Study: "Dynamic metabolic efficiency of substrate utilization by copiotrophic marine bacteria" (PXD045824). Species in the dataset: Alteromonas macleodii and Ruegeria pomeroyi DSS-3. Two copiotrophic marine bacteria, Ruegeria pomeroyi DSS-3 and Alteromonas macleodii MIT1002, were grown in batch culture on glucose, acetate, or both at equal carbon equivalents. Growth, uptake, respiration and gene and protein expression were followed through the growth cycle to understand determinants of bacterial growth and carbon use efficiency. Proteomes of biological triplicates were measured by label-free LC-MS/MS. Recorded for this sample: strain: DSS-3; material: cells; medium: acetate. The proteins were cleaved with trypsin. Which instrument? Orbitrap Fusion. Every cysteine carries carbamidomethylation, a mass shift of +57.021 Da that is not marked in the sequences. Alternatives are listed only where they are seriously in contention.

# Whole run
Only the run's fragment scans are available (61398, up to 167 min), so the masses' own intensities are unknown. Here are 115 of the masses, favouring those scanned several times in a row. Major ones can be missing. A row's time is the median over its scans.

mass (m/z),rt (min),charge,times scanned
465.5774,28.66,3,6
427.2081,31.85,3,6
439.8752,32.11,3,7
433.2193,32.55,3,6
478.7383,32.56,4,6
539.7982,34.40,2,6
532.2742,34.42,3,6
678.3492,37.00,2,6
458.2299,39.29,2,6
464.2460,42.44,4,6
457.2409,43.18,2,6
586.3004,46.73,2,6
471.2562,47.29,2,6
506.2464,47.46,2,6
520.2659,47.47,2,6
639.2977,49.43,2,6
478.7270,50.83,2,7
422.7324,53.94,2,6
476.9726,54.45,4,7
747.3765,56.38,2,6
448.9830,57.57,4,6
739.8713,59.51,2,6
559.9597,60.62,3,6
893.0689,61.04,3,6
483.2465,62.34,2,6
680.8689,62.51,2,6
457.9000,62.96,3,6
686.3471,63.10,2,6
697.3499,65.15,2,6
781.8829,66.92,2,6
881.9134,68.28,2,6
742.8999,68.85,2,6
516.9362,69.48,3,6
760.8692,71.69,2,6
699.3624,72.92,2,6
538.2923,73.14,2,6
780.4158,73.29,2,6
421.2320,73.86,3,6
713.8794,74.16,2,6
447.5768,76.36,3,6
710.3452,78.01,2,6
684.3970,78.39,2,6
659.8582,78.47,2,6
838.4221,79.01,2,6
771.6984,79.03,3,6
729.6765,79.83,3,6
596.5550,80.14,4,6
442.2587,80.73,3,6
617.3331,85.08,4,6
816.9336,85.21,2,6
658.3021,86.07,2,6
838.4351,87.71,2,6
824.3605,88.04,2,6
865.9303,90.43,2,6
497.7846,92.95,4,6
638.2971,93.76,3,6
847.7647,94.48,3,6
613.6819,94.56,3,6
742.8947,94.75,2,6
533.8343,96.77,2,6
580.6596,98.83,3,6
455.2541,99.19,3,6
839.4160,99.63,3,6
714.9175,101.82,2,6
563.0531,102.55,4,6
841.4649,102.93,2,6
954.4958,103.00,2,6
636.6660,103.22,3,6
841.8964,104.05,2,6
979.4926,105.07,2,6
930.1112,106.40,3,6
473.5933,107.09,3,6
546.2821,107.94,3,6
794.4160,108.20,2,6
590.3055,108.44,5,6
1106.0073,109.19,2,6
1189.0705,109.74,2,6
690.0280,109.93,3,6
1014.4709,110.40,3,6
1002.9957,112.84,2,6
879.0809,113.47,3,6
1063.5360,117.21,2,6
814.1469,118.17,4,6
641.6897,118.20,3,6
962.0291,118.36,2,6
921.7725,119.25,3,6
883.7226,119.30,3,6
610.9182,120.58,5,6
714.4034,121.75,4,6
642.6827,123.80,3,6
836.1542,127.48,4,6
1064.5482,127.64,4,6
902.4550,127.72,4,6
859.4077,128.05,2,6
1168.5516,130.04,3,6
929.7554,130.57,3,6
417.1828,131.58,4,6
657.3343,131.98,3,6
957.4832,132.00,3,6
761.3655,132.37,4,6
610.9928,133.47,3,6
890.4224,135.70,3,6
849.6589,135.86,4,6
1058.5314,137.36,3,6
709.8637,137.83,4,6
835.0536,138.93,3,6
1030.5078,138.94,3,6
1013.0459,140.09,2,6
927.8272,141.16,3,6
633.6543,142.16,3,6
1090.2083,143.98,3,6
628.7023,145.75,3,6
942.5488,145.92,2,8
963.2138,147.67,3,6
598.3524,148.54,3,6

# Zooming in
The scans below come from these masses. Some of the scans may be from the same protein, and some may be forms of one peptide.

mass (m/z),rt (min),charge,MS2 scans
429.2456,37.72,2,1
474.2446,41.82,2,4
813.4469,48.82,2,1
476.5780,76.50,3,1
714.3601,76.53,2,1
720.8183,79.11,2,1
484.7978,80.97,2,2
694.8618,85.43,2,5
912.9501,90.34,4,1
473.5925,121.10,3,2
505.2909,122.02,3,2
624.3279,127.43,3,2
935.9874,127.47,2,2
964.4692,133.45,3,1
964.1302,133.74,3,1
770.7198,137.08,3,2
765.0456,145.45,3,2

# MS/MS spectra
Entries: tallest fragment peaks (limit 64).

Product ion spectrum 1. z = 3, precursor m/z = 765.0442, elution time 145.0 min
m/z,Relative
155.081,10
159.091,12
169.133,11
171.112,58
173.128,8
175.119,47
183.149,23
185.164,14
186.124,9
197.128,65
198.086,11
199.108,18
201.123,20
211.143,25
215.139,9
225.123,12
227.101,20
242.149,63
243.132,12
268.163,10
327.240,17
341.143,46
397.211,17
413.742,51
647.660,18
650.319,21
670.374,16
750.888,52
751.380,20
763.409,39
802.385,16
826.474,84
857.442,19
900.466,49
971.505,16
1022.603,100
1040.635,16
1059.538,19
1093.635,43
Marked peaks:
mz,ion
175.119,y1 +R
650.319,y5
763.409,y6 +L
900.466,y7 +H
750.888,y12^2
857.442,y14^2 +NV
225.123,b2 +[-17.0265]-QL
197.128,a2
341.143,internal-PEN
159.091,Imm-W
Interpretation: [-17.0265]-QLEPENVLEATWHLEQAFR - 0.90
Probably mixed in: VAALLSGDVDFIAPVPPTDLKR, 3+, precursor 765.43. Ions: b2 171.112, b3 242.149, y7 826.474, y9 1022.603, y10 1093.635

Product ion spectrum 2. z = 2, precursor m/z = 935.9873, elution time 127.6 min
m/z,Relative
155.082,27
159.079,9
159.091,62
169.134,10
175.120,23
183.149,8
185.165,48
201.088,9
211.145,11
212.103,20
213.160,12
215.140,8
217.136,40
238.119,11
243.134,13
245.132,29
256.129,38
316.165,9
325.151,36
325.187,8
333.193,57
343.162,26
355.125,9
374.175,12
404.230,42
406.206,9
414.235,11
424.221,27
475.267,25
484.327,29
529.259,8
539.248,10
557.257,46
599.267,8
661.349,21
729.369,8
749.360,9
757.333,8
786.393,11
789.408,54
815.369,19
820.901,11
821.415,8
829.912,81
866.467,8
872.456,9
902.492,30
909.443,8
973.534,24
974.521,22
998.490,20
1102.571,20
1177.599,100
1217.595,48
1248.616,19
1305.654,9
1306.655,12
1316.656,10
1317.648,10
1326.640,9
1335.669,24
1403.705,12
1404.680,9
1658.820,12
Marked peaks:
mz,ion
333.193,y2 +WK
404.230,y3 +A
475.267,y4 +A
661.349,y5 +W
789.408,y7 +GA
902.492,y8 +L
973.534,y9 +A
1102.571,y10 +E
1217.595,y11 +D
1316.656,y12 +V
1403.705,y13 +S
1658.820,y16 +PGT
829.912,y16^2
213.160,b2 +IV
316.165,y2-NH3
820.901,y16-H2O^2
185.165,a2
155.082,internal-PG
201.088,internal-EA
238.119,internal-PGT-H2O
256.129,internal-PGT
343.162,internal-PGTS
557.257,internal-PGTSVD
159.091,Imm-W
1317.648,y12 isotope
Interpretation: IVPGTSVDEALGAWAAWK - 0.99
Probably mixed in: MLEYSAPFALAETWSR, 2+, precursor 936.45. Ions: y1 175.120, b2 245.132, b3 374.175, y6 749.360, y10 1177.599, y12 1335.669

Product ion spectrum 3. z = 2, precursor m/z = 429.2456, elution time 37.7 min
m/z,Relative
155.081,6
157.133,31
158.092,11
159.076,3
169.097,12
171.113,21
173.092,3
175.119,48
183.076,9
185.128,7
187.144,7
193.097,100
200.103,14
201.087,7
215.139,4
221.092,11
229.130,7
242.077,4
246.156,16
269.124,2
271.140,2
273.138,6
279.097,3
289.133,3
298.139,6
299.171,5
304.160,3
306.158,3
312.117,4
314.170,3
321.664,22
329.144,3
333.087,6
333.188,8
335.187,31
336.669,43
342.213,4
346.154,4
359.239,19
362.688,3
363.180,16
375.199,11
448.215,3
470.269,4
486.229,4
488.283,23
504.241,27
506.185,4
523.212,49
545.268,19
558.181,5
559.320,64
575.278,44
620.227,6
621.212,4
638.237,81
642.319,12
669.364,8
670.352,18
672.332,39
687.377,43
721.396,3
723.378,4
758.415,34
Marked peaks:
mz,ion
175.119,y1 +R
246.156,y2 +A
359.239,y3 +L
488.283,y4 +E
559.320,y5 +A
687.377,y6 +Q
758.415,y7 +A
171.113,b2 +VA
299.171,b3 +Q
158.092,y1-NH3
229.130,y2-NH3
342.213,y3-NH3
470.269,y4-H2O
669.364,y6-H2O
670.352,y6-NH3
335.187,y6-H2O^2
271.140,internal-AQA
314.170,internal-AEL
329.144,internal-QAE
Interpretation: VAQAELAR - 0.99
Probably mixed in: AIPAEAER, 2+, precursor 428.73. Ions: b2 185.128, y2 304.160, y3 375.199, y4 504.241, y5 575.278, y6 672.332

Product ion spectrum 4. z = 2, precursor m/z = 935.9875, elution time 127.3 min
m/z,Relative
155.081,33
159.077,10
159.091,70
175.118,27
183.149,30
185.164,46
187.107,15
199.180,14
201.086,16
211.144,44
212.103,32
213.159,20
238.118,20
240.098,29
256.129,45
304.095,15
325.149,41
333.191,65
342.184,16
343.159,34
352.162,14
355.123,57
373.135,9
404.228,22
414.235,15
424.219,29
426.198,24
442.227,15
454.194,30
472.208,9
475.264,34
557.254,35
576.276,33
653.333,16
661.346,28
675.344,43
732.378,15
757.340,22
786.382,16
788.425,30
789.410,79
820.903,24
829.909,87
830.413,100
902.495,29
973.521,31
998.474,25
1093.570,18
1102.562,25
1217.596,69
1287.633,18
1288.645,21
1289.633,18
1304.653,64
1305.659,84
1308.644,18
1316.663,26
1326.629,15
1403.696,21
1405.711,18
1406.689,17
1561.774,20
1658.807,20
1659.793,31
The same precursor as scan 2 and at about the same time. Shared peaks include scan 2's y8, y9, y10, y11, y12, y13, y16 and y16^2.
Marked peaks:
mz,ion
333.191,y2 +WK
404.228,y3 +A
475.264,y4 +A
661.346,y5 +W
732.378,y6 +A
789.410,y7 +G
902.495,y8 +L
973.521,y9 +A
1102.562,y10 +E
1217.596,y11 +D
1316.663,y12 +V
1403.696,y13 +S
1561.774,y15 +GT
1658.807,y16 +P
829.909,y16^2
213.159,b2 +IV
820.903,y16-H2O^2
185.164,a2
238.118,internal-PGT-H2O
256.129,internal-PGT
343.159,internal-PGTS
442.227,internal-PGTSV
557.254,internal-PGTSVD
159.091,Imm-W
830.413,y16^2 isotope
Interpretation: IVPGTSVDEALGAWAAWK - 0.99

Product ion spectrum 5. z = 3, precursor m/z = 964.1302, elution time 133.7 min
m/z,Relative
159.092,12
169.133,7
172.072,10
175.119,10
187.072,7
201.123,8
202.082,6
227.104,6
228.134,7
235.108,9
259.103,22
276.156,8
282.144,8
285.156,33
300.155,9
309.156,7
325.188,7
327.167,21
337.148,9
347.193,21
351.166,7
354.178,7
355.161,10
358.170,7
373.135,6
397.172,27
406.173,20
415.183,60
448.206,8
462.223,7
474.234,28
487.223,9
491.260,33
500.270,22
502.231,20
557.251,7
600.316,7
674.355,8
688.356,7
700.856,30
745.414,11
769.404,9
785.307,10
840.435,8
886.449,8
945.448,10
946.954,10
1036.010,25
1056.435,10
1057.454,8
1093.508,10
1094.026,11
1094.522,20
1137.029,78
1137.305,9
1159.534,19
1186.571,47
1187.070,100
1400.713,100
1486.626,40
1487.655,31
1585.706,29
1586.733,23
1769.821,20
Marked peaks:
mz,ion
276.156,y2 +EK
347.193,y3 +A
462.223,y4 +D
785.307,y6 +YC
1056.435,y8 +RD
1486.626,y12
1585.706,y13 +V
1769.821,y15 +AL
1036.010,y18^2 +STL
1093.508,y19^2 +D
1137.029,y20^2 +S
1186.571,y21^2 +V
235.108,b2 +FS
406.173,b4 +NG
502.231,b5-NH3
600.316,b6-H2O
259.103,internal-SNG
285.156,internal-NGL
1187.070,y21^2 isotope
Interpretation: FSNGLVSDSTLALVTTIDRDYCDAEK - 0.99

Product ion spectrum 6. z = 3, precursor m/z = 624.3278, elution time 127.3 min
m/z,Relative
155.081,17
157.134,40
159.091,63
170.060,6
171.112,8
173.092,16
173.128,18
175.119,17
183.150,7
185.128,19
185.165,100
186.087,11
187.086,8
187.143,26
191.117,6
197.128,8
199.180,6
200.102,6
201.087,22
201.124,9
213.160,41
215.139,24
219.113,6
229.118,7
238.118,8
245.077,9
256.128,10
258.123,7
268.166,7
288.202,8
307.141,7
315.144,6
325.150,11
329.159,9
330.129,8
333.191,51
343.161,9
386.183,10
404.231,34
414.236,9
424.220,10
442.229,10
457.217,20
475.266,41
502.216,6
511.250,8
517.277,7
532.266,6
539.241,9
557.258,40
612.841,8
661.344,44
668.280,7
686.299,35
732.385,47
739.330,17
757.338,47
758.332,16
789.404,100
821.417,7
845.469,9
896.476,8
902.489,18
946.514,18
The same neutral mass as scan 4, at another charge and at about the same time. Shared peaks include scan 4's b2, y2, y3, y4, y5, y6, y7 and y8.
Marked peaks:
mz,ion
333.191,y2 +WK
404.231,y3 +A
475.266,y4 +A
661.344,y5 +W
732.385,y6 +A
789.404,y7 +G
902.489,y8 +L
213.160,b2 +IV
185.165,a2
155.081,internal-PG
157.134,internal-AL-CO
171.112,internal-LG
173.092,internal-EA-CO
185.128,internal-AL
197.128,internal-VP
201.087,internal-EA
238.118,internal-PGT-H2O
245.077,internal-DE
256.128,internal-PGT
258.123,internal-AW
315.144,internal-GAW
329.159,internal-AWA
343.161,internal-PGTS
386.183,internal-GAWA
442.229,internal-PGTSV
557.258,internal-PGTSVD
159.091,Imm-W
Interpretation: IVPGTSVDEALGAWAAWK - 0.90

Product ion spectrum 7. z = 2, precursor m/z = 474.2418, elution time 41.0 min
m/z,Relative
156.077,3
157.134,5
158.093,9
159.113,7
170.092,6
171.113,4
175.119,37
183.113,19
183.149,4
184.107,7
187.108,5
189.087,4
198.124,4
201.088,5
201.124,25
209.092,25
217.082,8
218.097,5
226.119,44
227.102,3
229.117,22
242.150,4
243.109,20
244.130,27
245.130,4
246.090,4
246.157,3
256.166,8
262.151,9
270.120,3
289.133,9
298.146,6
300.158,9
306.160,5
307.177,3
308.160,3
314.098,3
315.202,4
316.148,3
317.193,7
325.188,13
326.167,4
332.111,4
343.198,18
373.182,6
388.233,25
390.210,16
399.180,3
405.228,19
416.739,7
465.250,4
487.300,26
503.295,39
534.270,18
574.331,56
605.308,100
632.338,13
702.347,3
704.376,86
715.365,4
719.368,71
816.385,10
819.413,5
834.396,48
Marked peaks:
mz,ion
175.119,y1 +R
262.151,y2 +S
390.210,y3 +Q
503.295,y4 +L
632.338,y5 +E
719.368,y6 +S
834.396,y7 +D
229.117,b2 +LD
316.148,b3 +S
158.093,y1-NH3
373.182,y3-NH3
308.160,y5-NH3^2
702.347,y6-NH3
816.385,y7-H2O
201.124,a2
314.098,internal-DSE-H2O
332.111,internal-DSE
Interpretation: LDSELQSR - 0.99
Probably mixed in: DKVAEVMR, 2+, precursor 474.25. Ions: b2 244.130, y2 306.160, b3 343.198, y3 405.228, y4 534.270, y5 605.308, y6 704.376

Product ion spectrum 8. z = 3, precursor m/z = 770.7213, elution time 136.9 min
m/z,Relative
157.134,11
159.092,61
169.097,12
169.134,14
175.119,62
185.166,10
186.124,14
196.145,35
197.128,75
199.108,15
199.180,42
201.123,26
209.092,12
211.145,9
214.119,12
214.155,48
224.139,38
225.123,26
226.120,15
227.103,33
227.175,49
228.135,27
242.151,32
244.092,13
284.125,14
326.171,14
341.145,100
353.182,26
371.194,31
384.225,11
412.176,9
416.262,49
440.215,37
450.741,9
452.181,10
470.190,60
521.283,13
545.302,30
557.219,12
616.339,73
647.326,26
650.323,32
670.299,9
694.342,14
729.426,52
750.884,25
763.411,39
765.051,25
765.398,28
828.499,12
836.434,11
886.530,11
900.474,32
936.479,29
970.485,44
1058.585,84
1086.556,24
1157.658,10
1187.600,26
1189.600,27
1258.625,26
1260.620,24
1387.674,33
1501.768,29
Compared with scan 1, the neutral mass is about 17.03 Da heavier. Recurring here: scan 1's y1, y5, y6, y7 and y12^2. Moved by the same mass: scan 1's b2 to 242.151.
Marked peaks:
mz,ion
175.119,y1 +R
521.283,y4 +QAF
650.323,y5 +E
763.411,y6 +L
900.474,y7 +H
450.741,y7^2
1086.556,y8 +W
1187.600,y9 +T
1258.625,y10 +A
1387.674,y11 +E
694.342,y11^2
750.884,y12^2 +L
970.485,y16^2
647.326,y16^3
242.151,b2 +QL
371.194,b3 +E
224.139,b2-H2O
225.123,b2-NH3
353.182,b3-H2O
214.155,a2
765.051,prec-NH3^3
341.145,internal-PEN
440.215,internal-PENV
470.190,internal-EPEN
159.092,Imm-W
Interpretation: QLEPENVLEATWHLEQAFR - 0.99

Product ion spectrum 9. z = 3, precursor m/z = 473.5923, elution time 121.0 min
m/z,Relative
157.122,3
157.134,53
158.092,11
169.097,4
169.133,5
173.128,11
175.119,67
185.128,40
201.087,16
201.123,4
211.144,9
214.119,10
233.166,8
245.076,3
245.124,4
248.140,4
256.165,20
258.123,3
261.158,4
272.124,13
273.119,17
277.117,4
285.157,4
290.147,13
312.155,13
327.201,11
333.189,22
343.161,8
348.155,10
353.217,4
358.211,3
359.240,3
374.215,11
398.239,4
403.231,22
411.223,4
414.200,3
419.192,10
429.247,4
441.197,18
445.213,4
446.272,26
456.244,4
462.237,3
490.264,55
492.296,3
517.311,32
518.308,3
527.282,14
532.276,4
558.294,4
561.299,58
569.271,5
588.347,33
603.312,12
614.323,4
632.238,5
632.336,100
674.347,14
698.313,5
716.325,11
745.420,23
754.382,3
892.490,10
Marked peaks:
mz,ion
175.119,y1 +R
290.147,y2 +D
403.231,y3 +I
490.264,y4 +S
561.299,y5 +A
632.336,y6 +A
745.420,y7 +I
892.490,y8 +F
185.128,b2 +AL
256.165,b3 +A
327.201,b4 +A
398.239,b5 +A
527.282,b6 +E
674.347,b7 +F
158.092,y1-NH3
273.119,y2-NH3
614.323,y6-H2O
157.134,a2
173.128,internal-SI-CO
201.087,internal-AE
201.123,internal-SI
214.119,internal-AAA
233.166,internal-FI-CO
261.158,internal-FI
272.124,internal-AAE
277.117,internal-EF
343.161,internal-AAAE
348.155,internal-AEF
419.192,internal-AAEF
Interpretation: ALAAAEFIAASIDR - 0.99
Probably mixed in: QFPVDEIAALASR, 3+, precursor 472.92. Ions: y3 333.189, y4 446.272, y5 517.311, y6 588.347, b6 716.325

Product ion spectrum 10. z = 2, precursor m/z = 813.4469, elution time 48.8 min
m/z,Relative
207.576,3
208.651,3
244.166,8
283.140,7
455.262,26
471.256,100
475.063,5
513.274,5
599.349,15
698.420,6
Marked peaks: no ion series assigned
Interpretation: not identified

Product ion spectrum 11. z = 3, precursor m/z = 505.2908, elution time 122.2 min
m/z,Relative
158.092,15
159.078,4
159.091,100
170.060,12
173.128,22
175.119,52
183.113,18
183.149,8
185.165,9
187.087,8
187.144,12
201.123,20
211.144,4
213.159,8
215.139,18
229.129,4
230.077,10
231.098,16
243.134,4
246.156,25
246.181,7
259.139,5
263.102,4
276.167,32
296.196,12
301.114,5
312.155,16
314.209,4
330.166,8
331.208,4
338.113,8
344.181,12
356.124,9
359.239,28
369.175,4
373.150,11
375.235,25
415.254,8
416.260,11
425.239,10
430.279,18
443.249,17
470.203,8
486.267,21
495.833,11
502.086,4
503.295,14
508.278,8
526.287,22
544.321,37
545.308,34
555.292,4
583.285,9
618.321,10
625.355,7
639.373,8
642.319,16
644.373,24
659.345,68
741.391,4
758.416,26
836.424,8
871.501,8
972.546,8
Marked peaks:
mz,ion
175.119,y1 +R
246.156,y2 +A
359.239,y3 +I
430.279,y4 +A
544.321,y5 +N
659.345,y6 +D
758.416,y7 +V
871.501,y8 +L
972.546,y9 +T
201.123,b2 +VT
330.166,b3 +E
443.249,b4 +I
158.092,y1-NH3
229.129,y2-NH3
642.319,y6-NH3
741.391,y7-NH3
183.113,b2-H2O
312.155,b3-H2O
425.239,b4-H2O
625.355,b6-H2O
173.128,a2
415.254,a4
185.165,internal-IV-CO
187.144,internal-TL-CO
213.159,internal-IV
215.139,internal-TL
230.077,internal-DN
231.098,internal-TE
243.134,internal-EI
296.196,internal-IVT-H2O
301.114,internal-DNA
314.209,internal-IVT
344.181,internal-TEI
Interpretation: VTEIVTLVDNAIAR - 0.99

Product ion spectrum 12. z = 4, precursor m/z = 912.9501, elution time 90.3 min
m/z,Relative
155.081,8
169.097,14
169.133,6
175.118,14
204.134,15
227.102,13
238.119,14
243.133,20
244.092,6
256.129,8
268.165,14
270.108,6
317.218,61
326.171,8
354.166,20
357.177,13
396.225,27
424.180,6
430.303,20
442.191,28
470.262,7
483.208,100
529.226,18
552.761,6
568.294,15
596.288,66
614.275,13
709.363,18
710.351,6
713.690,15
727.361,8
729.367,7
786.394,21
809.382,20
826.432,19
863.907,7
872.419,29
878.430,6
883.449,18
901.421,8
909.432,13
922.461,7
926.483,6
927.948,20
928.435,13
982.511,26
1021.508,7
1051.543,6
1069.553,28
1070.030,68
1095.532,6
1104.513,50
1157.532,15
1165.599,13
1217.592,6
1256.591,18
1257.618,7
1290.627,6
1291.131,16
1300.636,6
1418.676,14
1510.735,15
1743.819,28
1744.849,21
Marked peaks:
mz,ion
175.118,y1 +R
878.430,y7
1104.513,y9 +PE
552.761,y9^2
1217.592,y10 +L
1418.676,y12 +SN
1743.819,y15 +PEV
872.419,y15^2
1021.508,y18^2 +GIQ
1070.030,y19^2 +P
713.690,y19^3
1290.627,y24^2
614.275,b6
727.361,b7 +I
826.432,b8 +V
883.449,b9 +G
982.511,b10 +V
1069.553,b11 +S
1510.735,b16
863.907,y15-NH3^2
927.948,y16-NH3^2
1051.543,b11-H2O
238.119,internal-SPA-H2O
256.129,internal-SPA
268.165,internal-PGI
270.108,internal-DPG
326.171,internal-PEV
396.225,internal-PGIQ
442.191,internal-PASAD
1291.131,y24^2 isotope
Interpretation: KSDPADIVGVSPASADPGIQPEVSNLPEESTKEER - 0.90

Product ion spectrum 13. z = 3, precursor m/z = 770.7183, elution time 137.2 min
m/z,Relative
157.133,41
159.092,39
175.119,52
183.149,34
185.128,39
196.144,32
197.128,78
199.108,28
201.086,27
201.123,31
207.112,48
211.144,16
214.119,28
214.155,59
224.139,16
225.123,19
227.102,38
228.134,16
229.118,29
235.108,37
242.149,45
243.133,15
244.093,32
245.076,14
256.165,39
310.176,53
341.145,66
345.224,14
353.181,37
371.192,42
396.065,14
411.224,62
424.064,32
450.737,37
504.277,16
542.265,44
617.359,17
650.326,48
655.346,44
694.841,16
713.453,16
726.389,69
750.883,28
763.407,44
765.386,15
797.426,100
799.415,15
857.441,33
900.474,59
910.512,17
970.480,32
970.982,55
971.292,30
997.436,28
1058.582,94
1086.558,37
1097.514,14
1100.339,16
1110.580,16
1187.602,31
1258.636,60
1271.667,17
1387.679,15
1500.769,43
Same precursor as scan 8 and at about the same time. Recurring here: that scan's y7, y7^2, y8, y9, y10, y11, y12^2 and y16^2.
Marked peaks:
mz,ion
175.119,y1 +R
650.326,y5
763.407,y6 +L
900.474,y7 +H
450.737,y7^2
1086.558,y8 +W
1187.602,y9 +T
1258.636,y10 +A
1387.679,y11 +E
1500.769,y12 +L
750.883,y12^2
857.441,y14^2 +NV
970.480,y16^2 +PE
242.149,b2 +QL
371.192,b3 +E
224.139,b2-H2O
225.123,b2-NH3
353.181,b3-H2O
214.155,a2
341.145,internal-PEN
159.092,Imm-W
970.982,y16^2 isotope
Interpretation: QLEPENVLEATWHLEQAFR - 0.99

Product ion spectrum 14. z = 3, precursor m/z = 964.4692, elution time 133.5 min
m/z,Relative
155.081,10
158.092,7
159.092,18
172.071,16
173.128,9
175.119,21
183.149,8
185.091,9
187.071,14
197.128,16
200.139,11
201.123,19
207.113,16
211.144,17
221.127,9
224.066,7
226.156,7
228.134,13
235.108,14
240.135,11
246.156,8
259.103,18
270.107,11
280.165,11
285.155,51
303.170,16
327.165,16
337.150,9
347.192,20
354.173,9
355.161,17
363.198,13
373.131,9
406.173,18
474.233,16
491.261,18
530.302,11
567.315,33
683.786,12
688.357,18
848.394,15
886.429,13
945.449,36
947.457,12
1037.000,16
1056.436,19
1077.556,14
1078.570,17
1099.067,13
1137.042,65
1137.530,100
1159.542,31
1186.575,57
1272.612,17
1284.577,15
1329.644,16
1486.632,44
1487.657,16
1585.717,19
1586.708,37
Marked peaks:
mz,ion
347.192,y3 +AEK
1056.436,y8
1284.577,y10 +ID
1486.632,y12 +TT
1585.717,y13 +V
1137.042,y20^2
1186.575,y21^2 +V
235.108,b2 +FS
406.173,b4 +NG
1272.612,b23^2
207.113,a2
259.103,internal-SNG
285.155,internal-NGL
1586.708,y13 isotope
Interpretation: FSNGLVSDSTLALVTTIDRDYCDAEK picked at isotope +1 - 0.90

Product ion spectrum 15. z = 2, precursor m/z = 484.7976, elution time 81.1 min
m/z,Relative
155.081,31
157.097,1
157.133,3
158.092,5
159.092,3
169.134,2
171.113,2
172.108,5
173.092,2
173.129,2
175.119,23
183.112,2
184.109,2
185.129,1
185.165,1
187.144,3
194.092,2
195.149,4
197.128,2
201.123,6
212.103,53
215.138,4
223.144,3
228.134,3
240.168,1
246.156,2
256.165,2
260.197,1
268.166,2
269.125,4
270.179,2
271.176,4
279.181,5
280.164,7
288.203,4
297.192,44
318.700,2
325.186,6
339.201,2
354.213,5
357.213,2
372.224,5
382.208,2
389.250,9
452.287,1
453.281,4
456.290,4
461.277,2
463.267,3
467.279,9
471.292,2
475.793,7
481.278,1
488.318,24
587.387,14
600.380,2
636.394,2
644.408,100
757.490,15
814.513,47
Marked peaks:
mz,ion
175.119,y1 +R
288.203,y2 +L
389.250,y3 +T
488.318,y4 +V
587.387,y5 +V
644.408,y6 +G
757.490,y7 +L
814.513,y8 +G
456.290,y9^2 +P
155.081,b2 +GP
212.103,b3 +G
325.186,b4 +L
382.208,b5 +G
481.278,b6 +V
158.092,y1-NH3
271.176,y2-NH3
372.224,y3-NH3
471.292,y4-NH3
194.092,b3-H2O
463.267,b6-H2O
184.109,a3
297.192,a4
354.213,a5
453.281,a6
475.793,prec-H2O^2
157.097,internal-GV
171.113,internal-GL
173.129,internal-VT-CO
183.112,internal-VT-H2O
187.144,internal-TL-CO
197.128,internal-TL-H2O
201.123,internal-VT
215.138,internal-TL
228.134,internal-GLG
256.165,internal-GVV
268.166,internal-PGL
270.179,internal-LGV
357.213,internal-GVVT
Interpretation: GPGLGVVTLR - 0.99

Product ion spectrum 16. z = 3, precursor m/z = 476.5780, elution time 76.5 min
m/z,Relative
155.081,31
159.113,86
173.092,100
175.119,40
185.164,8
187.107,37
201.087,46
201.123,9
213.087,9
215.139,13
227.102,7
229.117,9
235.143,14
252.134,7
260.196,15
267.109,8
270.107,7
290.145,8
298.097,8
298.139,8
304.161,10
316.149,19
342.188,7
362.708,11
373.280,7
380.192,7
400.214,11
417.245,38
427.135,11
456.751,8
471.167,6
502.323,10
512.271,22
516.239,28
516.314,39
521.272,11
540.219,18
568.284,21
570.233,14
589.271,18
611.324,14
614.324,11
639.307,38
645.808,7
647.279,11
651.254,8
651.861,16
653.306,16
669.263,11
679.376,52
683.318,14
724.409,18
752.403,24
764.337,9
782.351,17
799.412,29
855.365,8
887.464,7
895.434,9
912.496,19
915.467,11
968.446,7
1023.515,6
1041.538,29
Marked peaks:
mz,ion
260.196,y2 +LK
373.280,y3 +L
502.323,y4 +E
799.412,y6 +CH
400.214,y6^2
912.496,y7 +L
456.751,y7^2
1041.538,y8 +E
521.272,y8^2
614.324,y10^2 +SV
201.087,b2 +AE
512.271,y8-H2O^2
270.107,b3-H2O
173.092,a2
298.139,internal-ESV-H2O
316.149,internal-ESV
380.192,internal-HEL
427.135,internal-CHE
540.219,internal-ELCH
Interpretation: AESVELCHELLK - 0.99

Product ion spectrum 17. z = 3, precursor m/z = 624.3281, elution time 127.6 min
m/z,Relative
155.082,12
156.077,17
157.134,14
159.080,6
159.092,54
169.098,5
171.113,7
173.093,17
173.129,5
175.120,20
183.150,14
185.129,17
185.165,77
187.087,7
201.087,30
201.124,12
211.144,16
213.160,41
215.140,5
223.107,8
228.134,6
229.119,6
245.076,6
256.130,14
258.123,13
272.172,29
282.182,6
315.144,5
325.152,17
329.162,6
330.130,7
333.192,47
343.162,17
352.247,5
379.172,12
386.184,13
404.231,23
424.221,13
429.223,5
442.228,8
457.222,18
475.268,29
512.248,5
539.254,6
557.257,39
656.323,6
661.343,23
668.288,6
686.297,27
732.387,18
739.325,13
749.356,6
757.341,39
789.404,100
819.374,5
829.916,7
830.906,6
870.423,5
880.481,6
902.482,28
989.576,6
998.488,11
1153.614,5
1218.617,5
The same precursor as scan 6 and at about the same time. The peaks in common include that scan's b2, y2, y3, y4, y5, y6, y7 and y8.
Marked peaks:
mz,ion
333.192,y2 +WK
404.231,y3 +A
475.268,y4 +A
661.343,y5 +W
732.387,y6 +A
789.404,y7 +G
902.482,y8 +L
829.916,y16^2
213.160,b2 +IV
185.165,a2
155.082,internal-PG
157.134,internal-AL-CO
171.113,internal-LG
173.093,internal-EA-CO
185.129,internal-AL
201.087,internal-EA
245.076,internal-DE
256.130,internal-PGT
258.123,internal-AW
315.144,internal-GAW
329.162,internal-AWA
343.162,internal-PGTS
386.184,internal-GAWA
442.228,internal-PGTSV
557.257,internal-PGTSVD
159.092,Imm-W
Interpretation: IVPGTSVDEALGAWAAWK - 0.90

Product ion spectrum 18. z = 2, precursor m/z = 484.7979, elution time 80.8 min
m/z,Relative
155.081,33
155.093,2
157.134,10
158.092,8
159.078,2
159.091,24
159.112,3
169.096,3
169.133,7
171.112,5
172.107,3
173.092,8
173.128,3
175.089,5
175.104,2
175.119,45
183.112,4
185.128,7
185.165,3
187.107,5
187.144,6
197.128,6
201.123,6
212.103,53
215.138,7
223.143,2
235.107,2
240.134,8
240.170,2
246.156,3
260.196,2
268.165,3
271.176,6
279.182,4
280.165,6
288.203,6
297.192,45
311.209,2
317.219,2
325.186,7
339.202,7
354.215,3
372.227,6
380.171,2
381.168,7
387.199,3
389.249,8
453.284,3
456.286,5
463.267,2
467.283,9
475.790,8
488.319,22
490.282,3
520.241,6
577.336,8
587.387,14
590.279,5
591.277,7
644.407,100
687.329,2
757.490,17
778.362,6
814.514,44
Same precursor as scan 15 and at about the same time. The peaks in common include scan 15's y2, y3, y4, y5, y6, y7, y8 and y9^2.
Marked peaks:
mz,ion
175.119,y1 +R
288.203,y2 +L
389.249,y3 +T
488.319,y4 +V
587.387,y5 +V
644.407,y6 +G
757.490,y7 +L
814.514,y8 +G
456.286,y9^2 +P
155.081,b2 +GP
212.103,b3 +G
325.186,b4 +L
158.092,y1-NH3
271.176,y2-NH3
372.227,y3-NH3
463.267,b6-H2O
297.192,a4
475.790,prec-H2O^2
171.112,internal-GL
173.128,internal-VT-CO
183.112,internal-VT-H2O
187.144,internal-TL-CO
197.128,internal-TL-H2O
201.123,internal-VT
215.138,internal-TL
268.165,internal-PGL
Interpretation: GPGLGVVTLR - 0.99

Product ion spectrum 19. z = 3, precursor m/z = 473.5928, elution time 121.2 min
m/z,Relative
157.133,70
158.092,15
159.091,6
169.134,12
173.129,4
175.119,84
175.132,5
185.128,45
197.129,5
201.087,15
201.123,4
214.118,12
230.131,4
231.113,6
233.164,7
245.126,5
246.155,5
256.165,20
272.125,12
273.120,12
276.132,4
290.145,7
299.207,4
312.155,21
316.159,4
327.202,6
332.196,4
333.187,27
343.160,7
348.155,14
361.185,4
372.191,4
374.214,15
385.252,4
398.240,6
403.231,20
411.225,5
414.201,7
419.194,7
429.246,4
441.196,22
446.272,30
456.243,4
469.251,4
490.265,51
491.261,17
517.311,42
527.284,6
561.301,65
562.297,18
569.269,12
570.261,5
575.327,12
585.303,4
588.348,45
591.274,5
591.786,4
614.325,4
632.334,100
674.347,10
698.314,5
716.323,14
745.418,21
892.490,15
The same precursor as scan 9 and at about the same time. The peaks in common include that scan's y1, y2, y3, y4, y5, y6, y7 and y8.
Marked peaks:
mz,ion
175.119,y1 +R
290.145,y2 +D
403.231,y3 +I
490.265,y4 +S
561.301,y5 +A
632.334,y6 +A
745.418,y7 +I
892.490,y8 +F
185.128,b2 +AL
256.165,b3 +A
327.202,b4 +A
398.240,b5 +A
527.284,b6 +E
674.347,b7 +F
158.092,y1-NH3
273.120,y2-NH3
614.325,y6-H2O
157.133,a2
299.207,a4
173.129,internal-SI-CO
201.087,internal-AE
201.123,internal-SI
214.118,internal-AAA
272.125,internal-AAE
332.196,internal-FIA
343.160,internal-AAAE
348.155,internal-AEF
419.194,internal-AAEF
Interpretation: ALAAAEFIAASIDR - 0.99
Probably mixed in: QFPVDEIAALASR, 3+, precursor 472.92. Ions: b2 276.132, y3 333.187, y4 446.272, y5 517.311, y6 588.348, b6 716.323

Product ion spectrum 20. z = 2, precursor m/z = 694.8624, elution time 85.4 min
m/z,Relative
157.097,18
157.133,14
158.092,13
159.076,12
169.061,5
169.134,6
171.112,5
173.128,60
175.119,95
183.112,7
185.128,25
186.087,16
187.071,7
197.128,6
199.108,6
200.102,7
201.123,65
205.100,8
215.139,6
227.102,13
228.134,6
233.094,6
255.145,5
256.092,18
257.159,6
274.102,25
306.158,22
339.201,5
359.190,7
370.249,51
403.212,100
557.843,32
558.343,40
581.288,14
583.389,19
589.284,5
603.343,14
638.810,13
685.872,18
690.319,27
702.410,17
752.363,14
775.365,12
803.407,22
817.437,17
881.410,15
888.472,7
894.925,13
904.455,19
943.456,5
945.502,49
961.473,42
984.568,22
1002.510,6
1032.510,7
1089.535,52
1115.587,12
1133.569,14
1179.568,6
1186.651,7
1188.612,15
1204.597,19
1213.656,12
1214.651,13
Marked peaks:
mz,ion
175.119,y1 +R
306.158,y2 +M
403.212,y3 +P
690.319,y6 +TAD
803.407,y7 +L
904.455,y8 +T
961.473,y9 +G
1032.510,y10 +A
1089.535,y11 +G
1188.612,y12 +V
201.123,b2 +SL
158.092,y1-NH3
943.456,y9-H2O
183.112,b2-H2O
339.201,b4-H2O
173.128,a2
157.097,internal-VG
159.076,internal-GT
186.087,internal-GAG
187.071,internal-AD
197.128,internal-TL-H2O
215.139,internal-TL
228.134,internal-VGA
Interpretation: SLVGAGTLTADPMR - 0.99

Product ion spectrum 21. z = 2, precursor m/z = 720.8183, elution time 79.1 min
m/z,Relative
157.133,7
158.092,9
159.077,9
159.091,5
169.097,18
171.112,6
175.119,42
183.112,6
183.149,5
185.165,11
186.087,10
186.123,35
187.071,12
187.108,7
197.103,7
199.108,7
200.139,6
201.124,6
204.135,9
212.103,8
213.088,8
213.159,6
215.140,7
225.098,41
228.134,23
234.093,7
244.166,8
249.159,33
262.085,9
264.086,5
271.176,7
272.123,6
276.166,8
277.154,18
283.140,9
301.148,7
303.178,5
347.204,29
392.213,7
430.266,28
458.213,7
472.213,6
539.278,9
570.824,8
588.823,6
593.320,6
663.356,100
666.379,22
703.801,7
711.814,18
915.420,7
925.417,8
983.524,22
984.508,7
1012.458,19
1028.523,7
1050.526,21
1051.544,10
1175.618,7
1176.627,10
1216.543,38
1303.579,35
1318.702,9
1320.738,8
Marked peaks:
mz,ion
175.119,y1 +R
347.204,y3 +TA
925.417,y8
1012.458,y9 +S
1216.543,y11 +GF
1303.579,y12 +S
225.098,b2 +HS
158.092,y1-NH3
197.103,a2
711.814,prec-H2O^2
Interpretation: HSGFSMANFDTAR - 0.99

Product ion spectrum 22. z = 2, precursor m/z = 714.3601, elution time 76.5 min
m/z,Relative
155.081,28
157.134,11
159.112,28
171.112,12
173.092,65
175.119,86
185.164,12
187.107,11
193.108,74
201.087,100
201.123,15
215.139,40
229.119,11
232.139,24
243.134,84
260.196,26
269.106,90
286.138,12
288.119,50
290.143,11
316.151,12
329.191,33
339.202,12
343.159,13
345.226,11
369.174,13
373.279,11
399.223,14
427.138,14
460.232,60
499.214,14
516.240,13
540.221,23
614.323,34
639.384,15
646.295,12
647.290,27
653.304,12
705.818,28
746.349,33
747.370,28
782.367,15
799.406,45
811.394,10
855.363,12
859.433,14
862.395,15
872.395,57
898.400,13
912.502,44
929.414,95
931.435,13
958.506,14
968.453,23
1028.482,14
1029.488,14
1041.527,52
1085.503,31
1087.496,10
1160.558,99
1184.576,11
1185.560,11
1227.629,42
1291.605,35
Same neutral mass as scan 16, at another charge and at about the same time. Recurring here: scan 16's b2, y2, y3, y6, y7, y8 and y10^2.
Marked peaks:
mz,ion
260.196,y2 +LK
373.279,y3 +L
639.384,y5 +HE
799.406,y6 +C
912.502,y7 +L
1041.527,y8 +E
1227.629,y10 +SV
614.323,y10^2
201.087,b2 +AE
288.119,b3 +S
516.240,b5 +VE
369.174,b4-H2O
173.092,a2
316.151,internal-ESV
427.138,internal-CHE
540.221,internal-ELCH
Interpretation: AESVELCHELLK - 0.95
Probably mixed in: IEVGVGPEADMPGR, 2+, precursor 713.85. Ions: y1 175.119, y2 232.139, b2 243.134, y3 329.191, b4 399.223, y4 460.232, y6 646.295, y8 872.395, y9 929.414, y10 1028.482, y11 1085.503, y12 1184.576

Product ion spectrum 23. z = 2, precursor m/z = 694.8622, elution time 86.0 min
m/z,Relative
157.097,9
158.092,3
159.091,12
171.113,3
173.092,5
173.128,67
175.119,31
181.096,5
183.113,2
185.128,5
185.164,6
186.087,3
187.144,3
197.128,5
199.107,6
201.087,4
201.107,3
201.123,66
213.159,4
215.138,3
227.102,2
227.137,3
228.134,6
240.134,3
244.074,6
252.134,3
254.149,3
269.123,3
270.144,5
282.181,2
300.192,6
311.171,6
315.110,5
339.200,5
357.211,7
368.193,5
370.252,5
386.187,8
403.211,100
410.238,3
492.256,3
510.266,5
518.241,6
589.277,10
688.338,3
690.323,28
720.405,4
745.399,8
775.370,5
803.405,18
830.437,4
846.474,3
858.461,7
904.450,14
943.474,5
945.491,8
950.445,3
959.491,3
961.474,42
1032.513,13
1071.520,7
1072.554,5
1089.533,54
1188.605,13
Same precursor as scan 20. Shared peaks include scan 20's y3, y6, y7, y8, y9, y10, y11 and y12.
Marked peaks:
mz,ion
175.119,y1 +R
403.211,y3 +PM
518.241,y4 +D
589.277,y5 +A
690.323,y6 +T
803.405,y7 +L
904.450,y8 +T
961.474,y9 +G
1032.513,y10 +A
1089.533,y11 +G
1188.605,y12 +V
201.123,b2 +SL
300.192,b3 +V
357.211,b4 +G
158.092,y1-NH3
386.187,y3-NH3
1071.520,y11-H2O
183.113,b2-H2O
282.181,b3-H2O
339.200,b4-H2O
410.238,b5-H2O
173.128,a2
157.097,internal-VG
173.092,internal-TA
185.164,internal-LV-CO
186.087,internal-GAG
187.144,internal-TL-CO
197.128,internal-TL-H2O
213.159,internal-LV
215.138,internal-TL
228.134,internal-VGA
Interpretation: SLVGAGTLTADPMR - 0.99

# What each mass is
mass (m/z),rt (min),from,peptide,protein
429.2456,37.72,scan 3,VAQAELAR,Uncharacterized protein (A0A850LJS5)
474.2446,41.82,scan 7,LDSELQSR,Uncharacterized protein (A0A850LJS5)
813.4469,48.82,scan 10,no label,-
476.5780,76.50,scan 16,AESVELCHELLK,Uncharacterized protein (A0A850LJS5)
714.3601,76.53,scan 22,AESVELCHELLK,Uncharacterized protein (A0A850LJS5)
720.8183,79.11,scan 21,HSGFSMANFDTAR,Uncharacterized protein (A0A850LJS5)
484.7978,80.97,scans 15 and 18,GPGLGVVTLR,Uncharacterized protein (A0A850LJS5)
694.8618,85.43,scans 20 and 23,SLVGAGTLTADPMR,Uncharacterized protein (A0A850LJS5)
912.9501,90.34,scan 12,KSDPADIVGVSPASADPGIQPEVSNLPEESTKEER,Uncharacterized protein (A0A850LJS5)
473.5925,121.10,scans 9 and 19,ALAAAEFIAASIDR,Uncharacterized protein (A0A850LJS5)
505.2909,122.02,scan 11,VTEIVTLVDNAIAR,Uncharacterized protein (A0A850LJS5)
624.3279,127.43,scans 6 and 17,IVPGTSVDEALGAWAAWK,Uncharacterized protein (A0A850LJS5)
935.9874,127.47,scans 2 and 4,IVPGTSVDEALGAWAAWK,Uncharacterized protein (A0A850LJS5)
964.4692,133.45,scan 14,FSNGLVSDSTLALVTTIDRDYCDAEK picked at isotope +1,Uncharacterized protein (A0A850LJS5)
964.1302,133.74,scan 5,FSNGLVSDSTLALVTTIDRDYCDAEK,Uncharacterized protein (A0A850LJS5)
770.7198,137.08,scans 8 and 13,QLEPENVLEATWHLEQAFR,Uncharacterized protein (A0A850LJS5)
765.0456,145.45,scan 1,[-17.0265]-QLEPENVLEATWHLEQAFR,Uncharacterized protein (A0A850LJS5)

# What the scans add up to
- Scans 1, 2, 3, 4, 5, 6, 7, 8, 9, 11, 12, 13, 14, 15, 16, 17, 18, 19, 20, 21, 22 and 23: 12 peptides of Uncharacterized protein (HW564_14655, A0A850LJS5). These scans cover residues 50-89, 111-118, 494-528, 630-637, 653-670, 684-693, 857-869, 906-919, 949-967, 1016-1027 and 1067-1080 of its 1475 residues.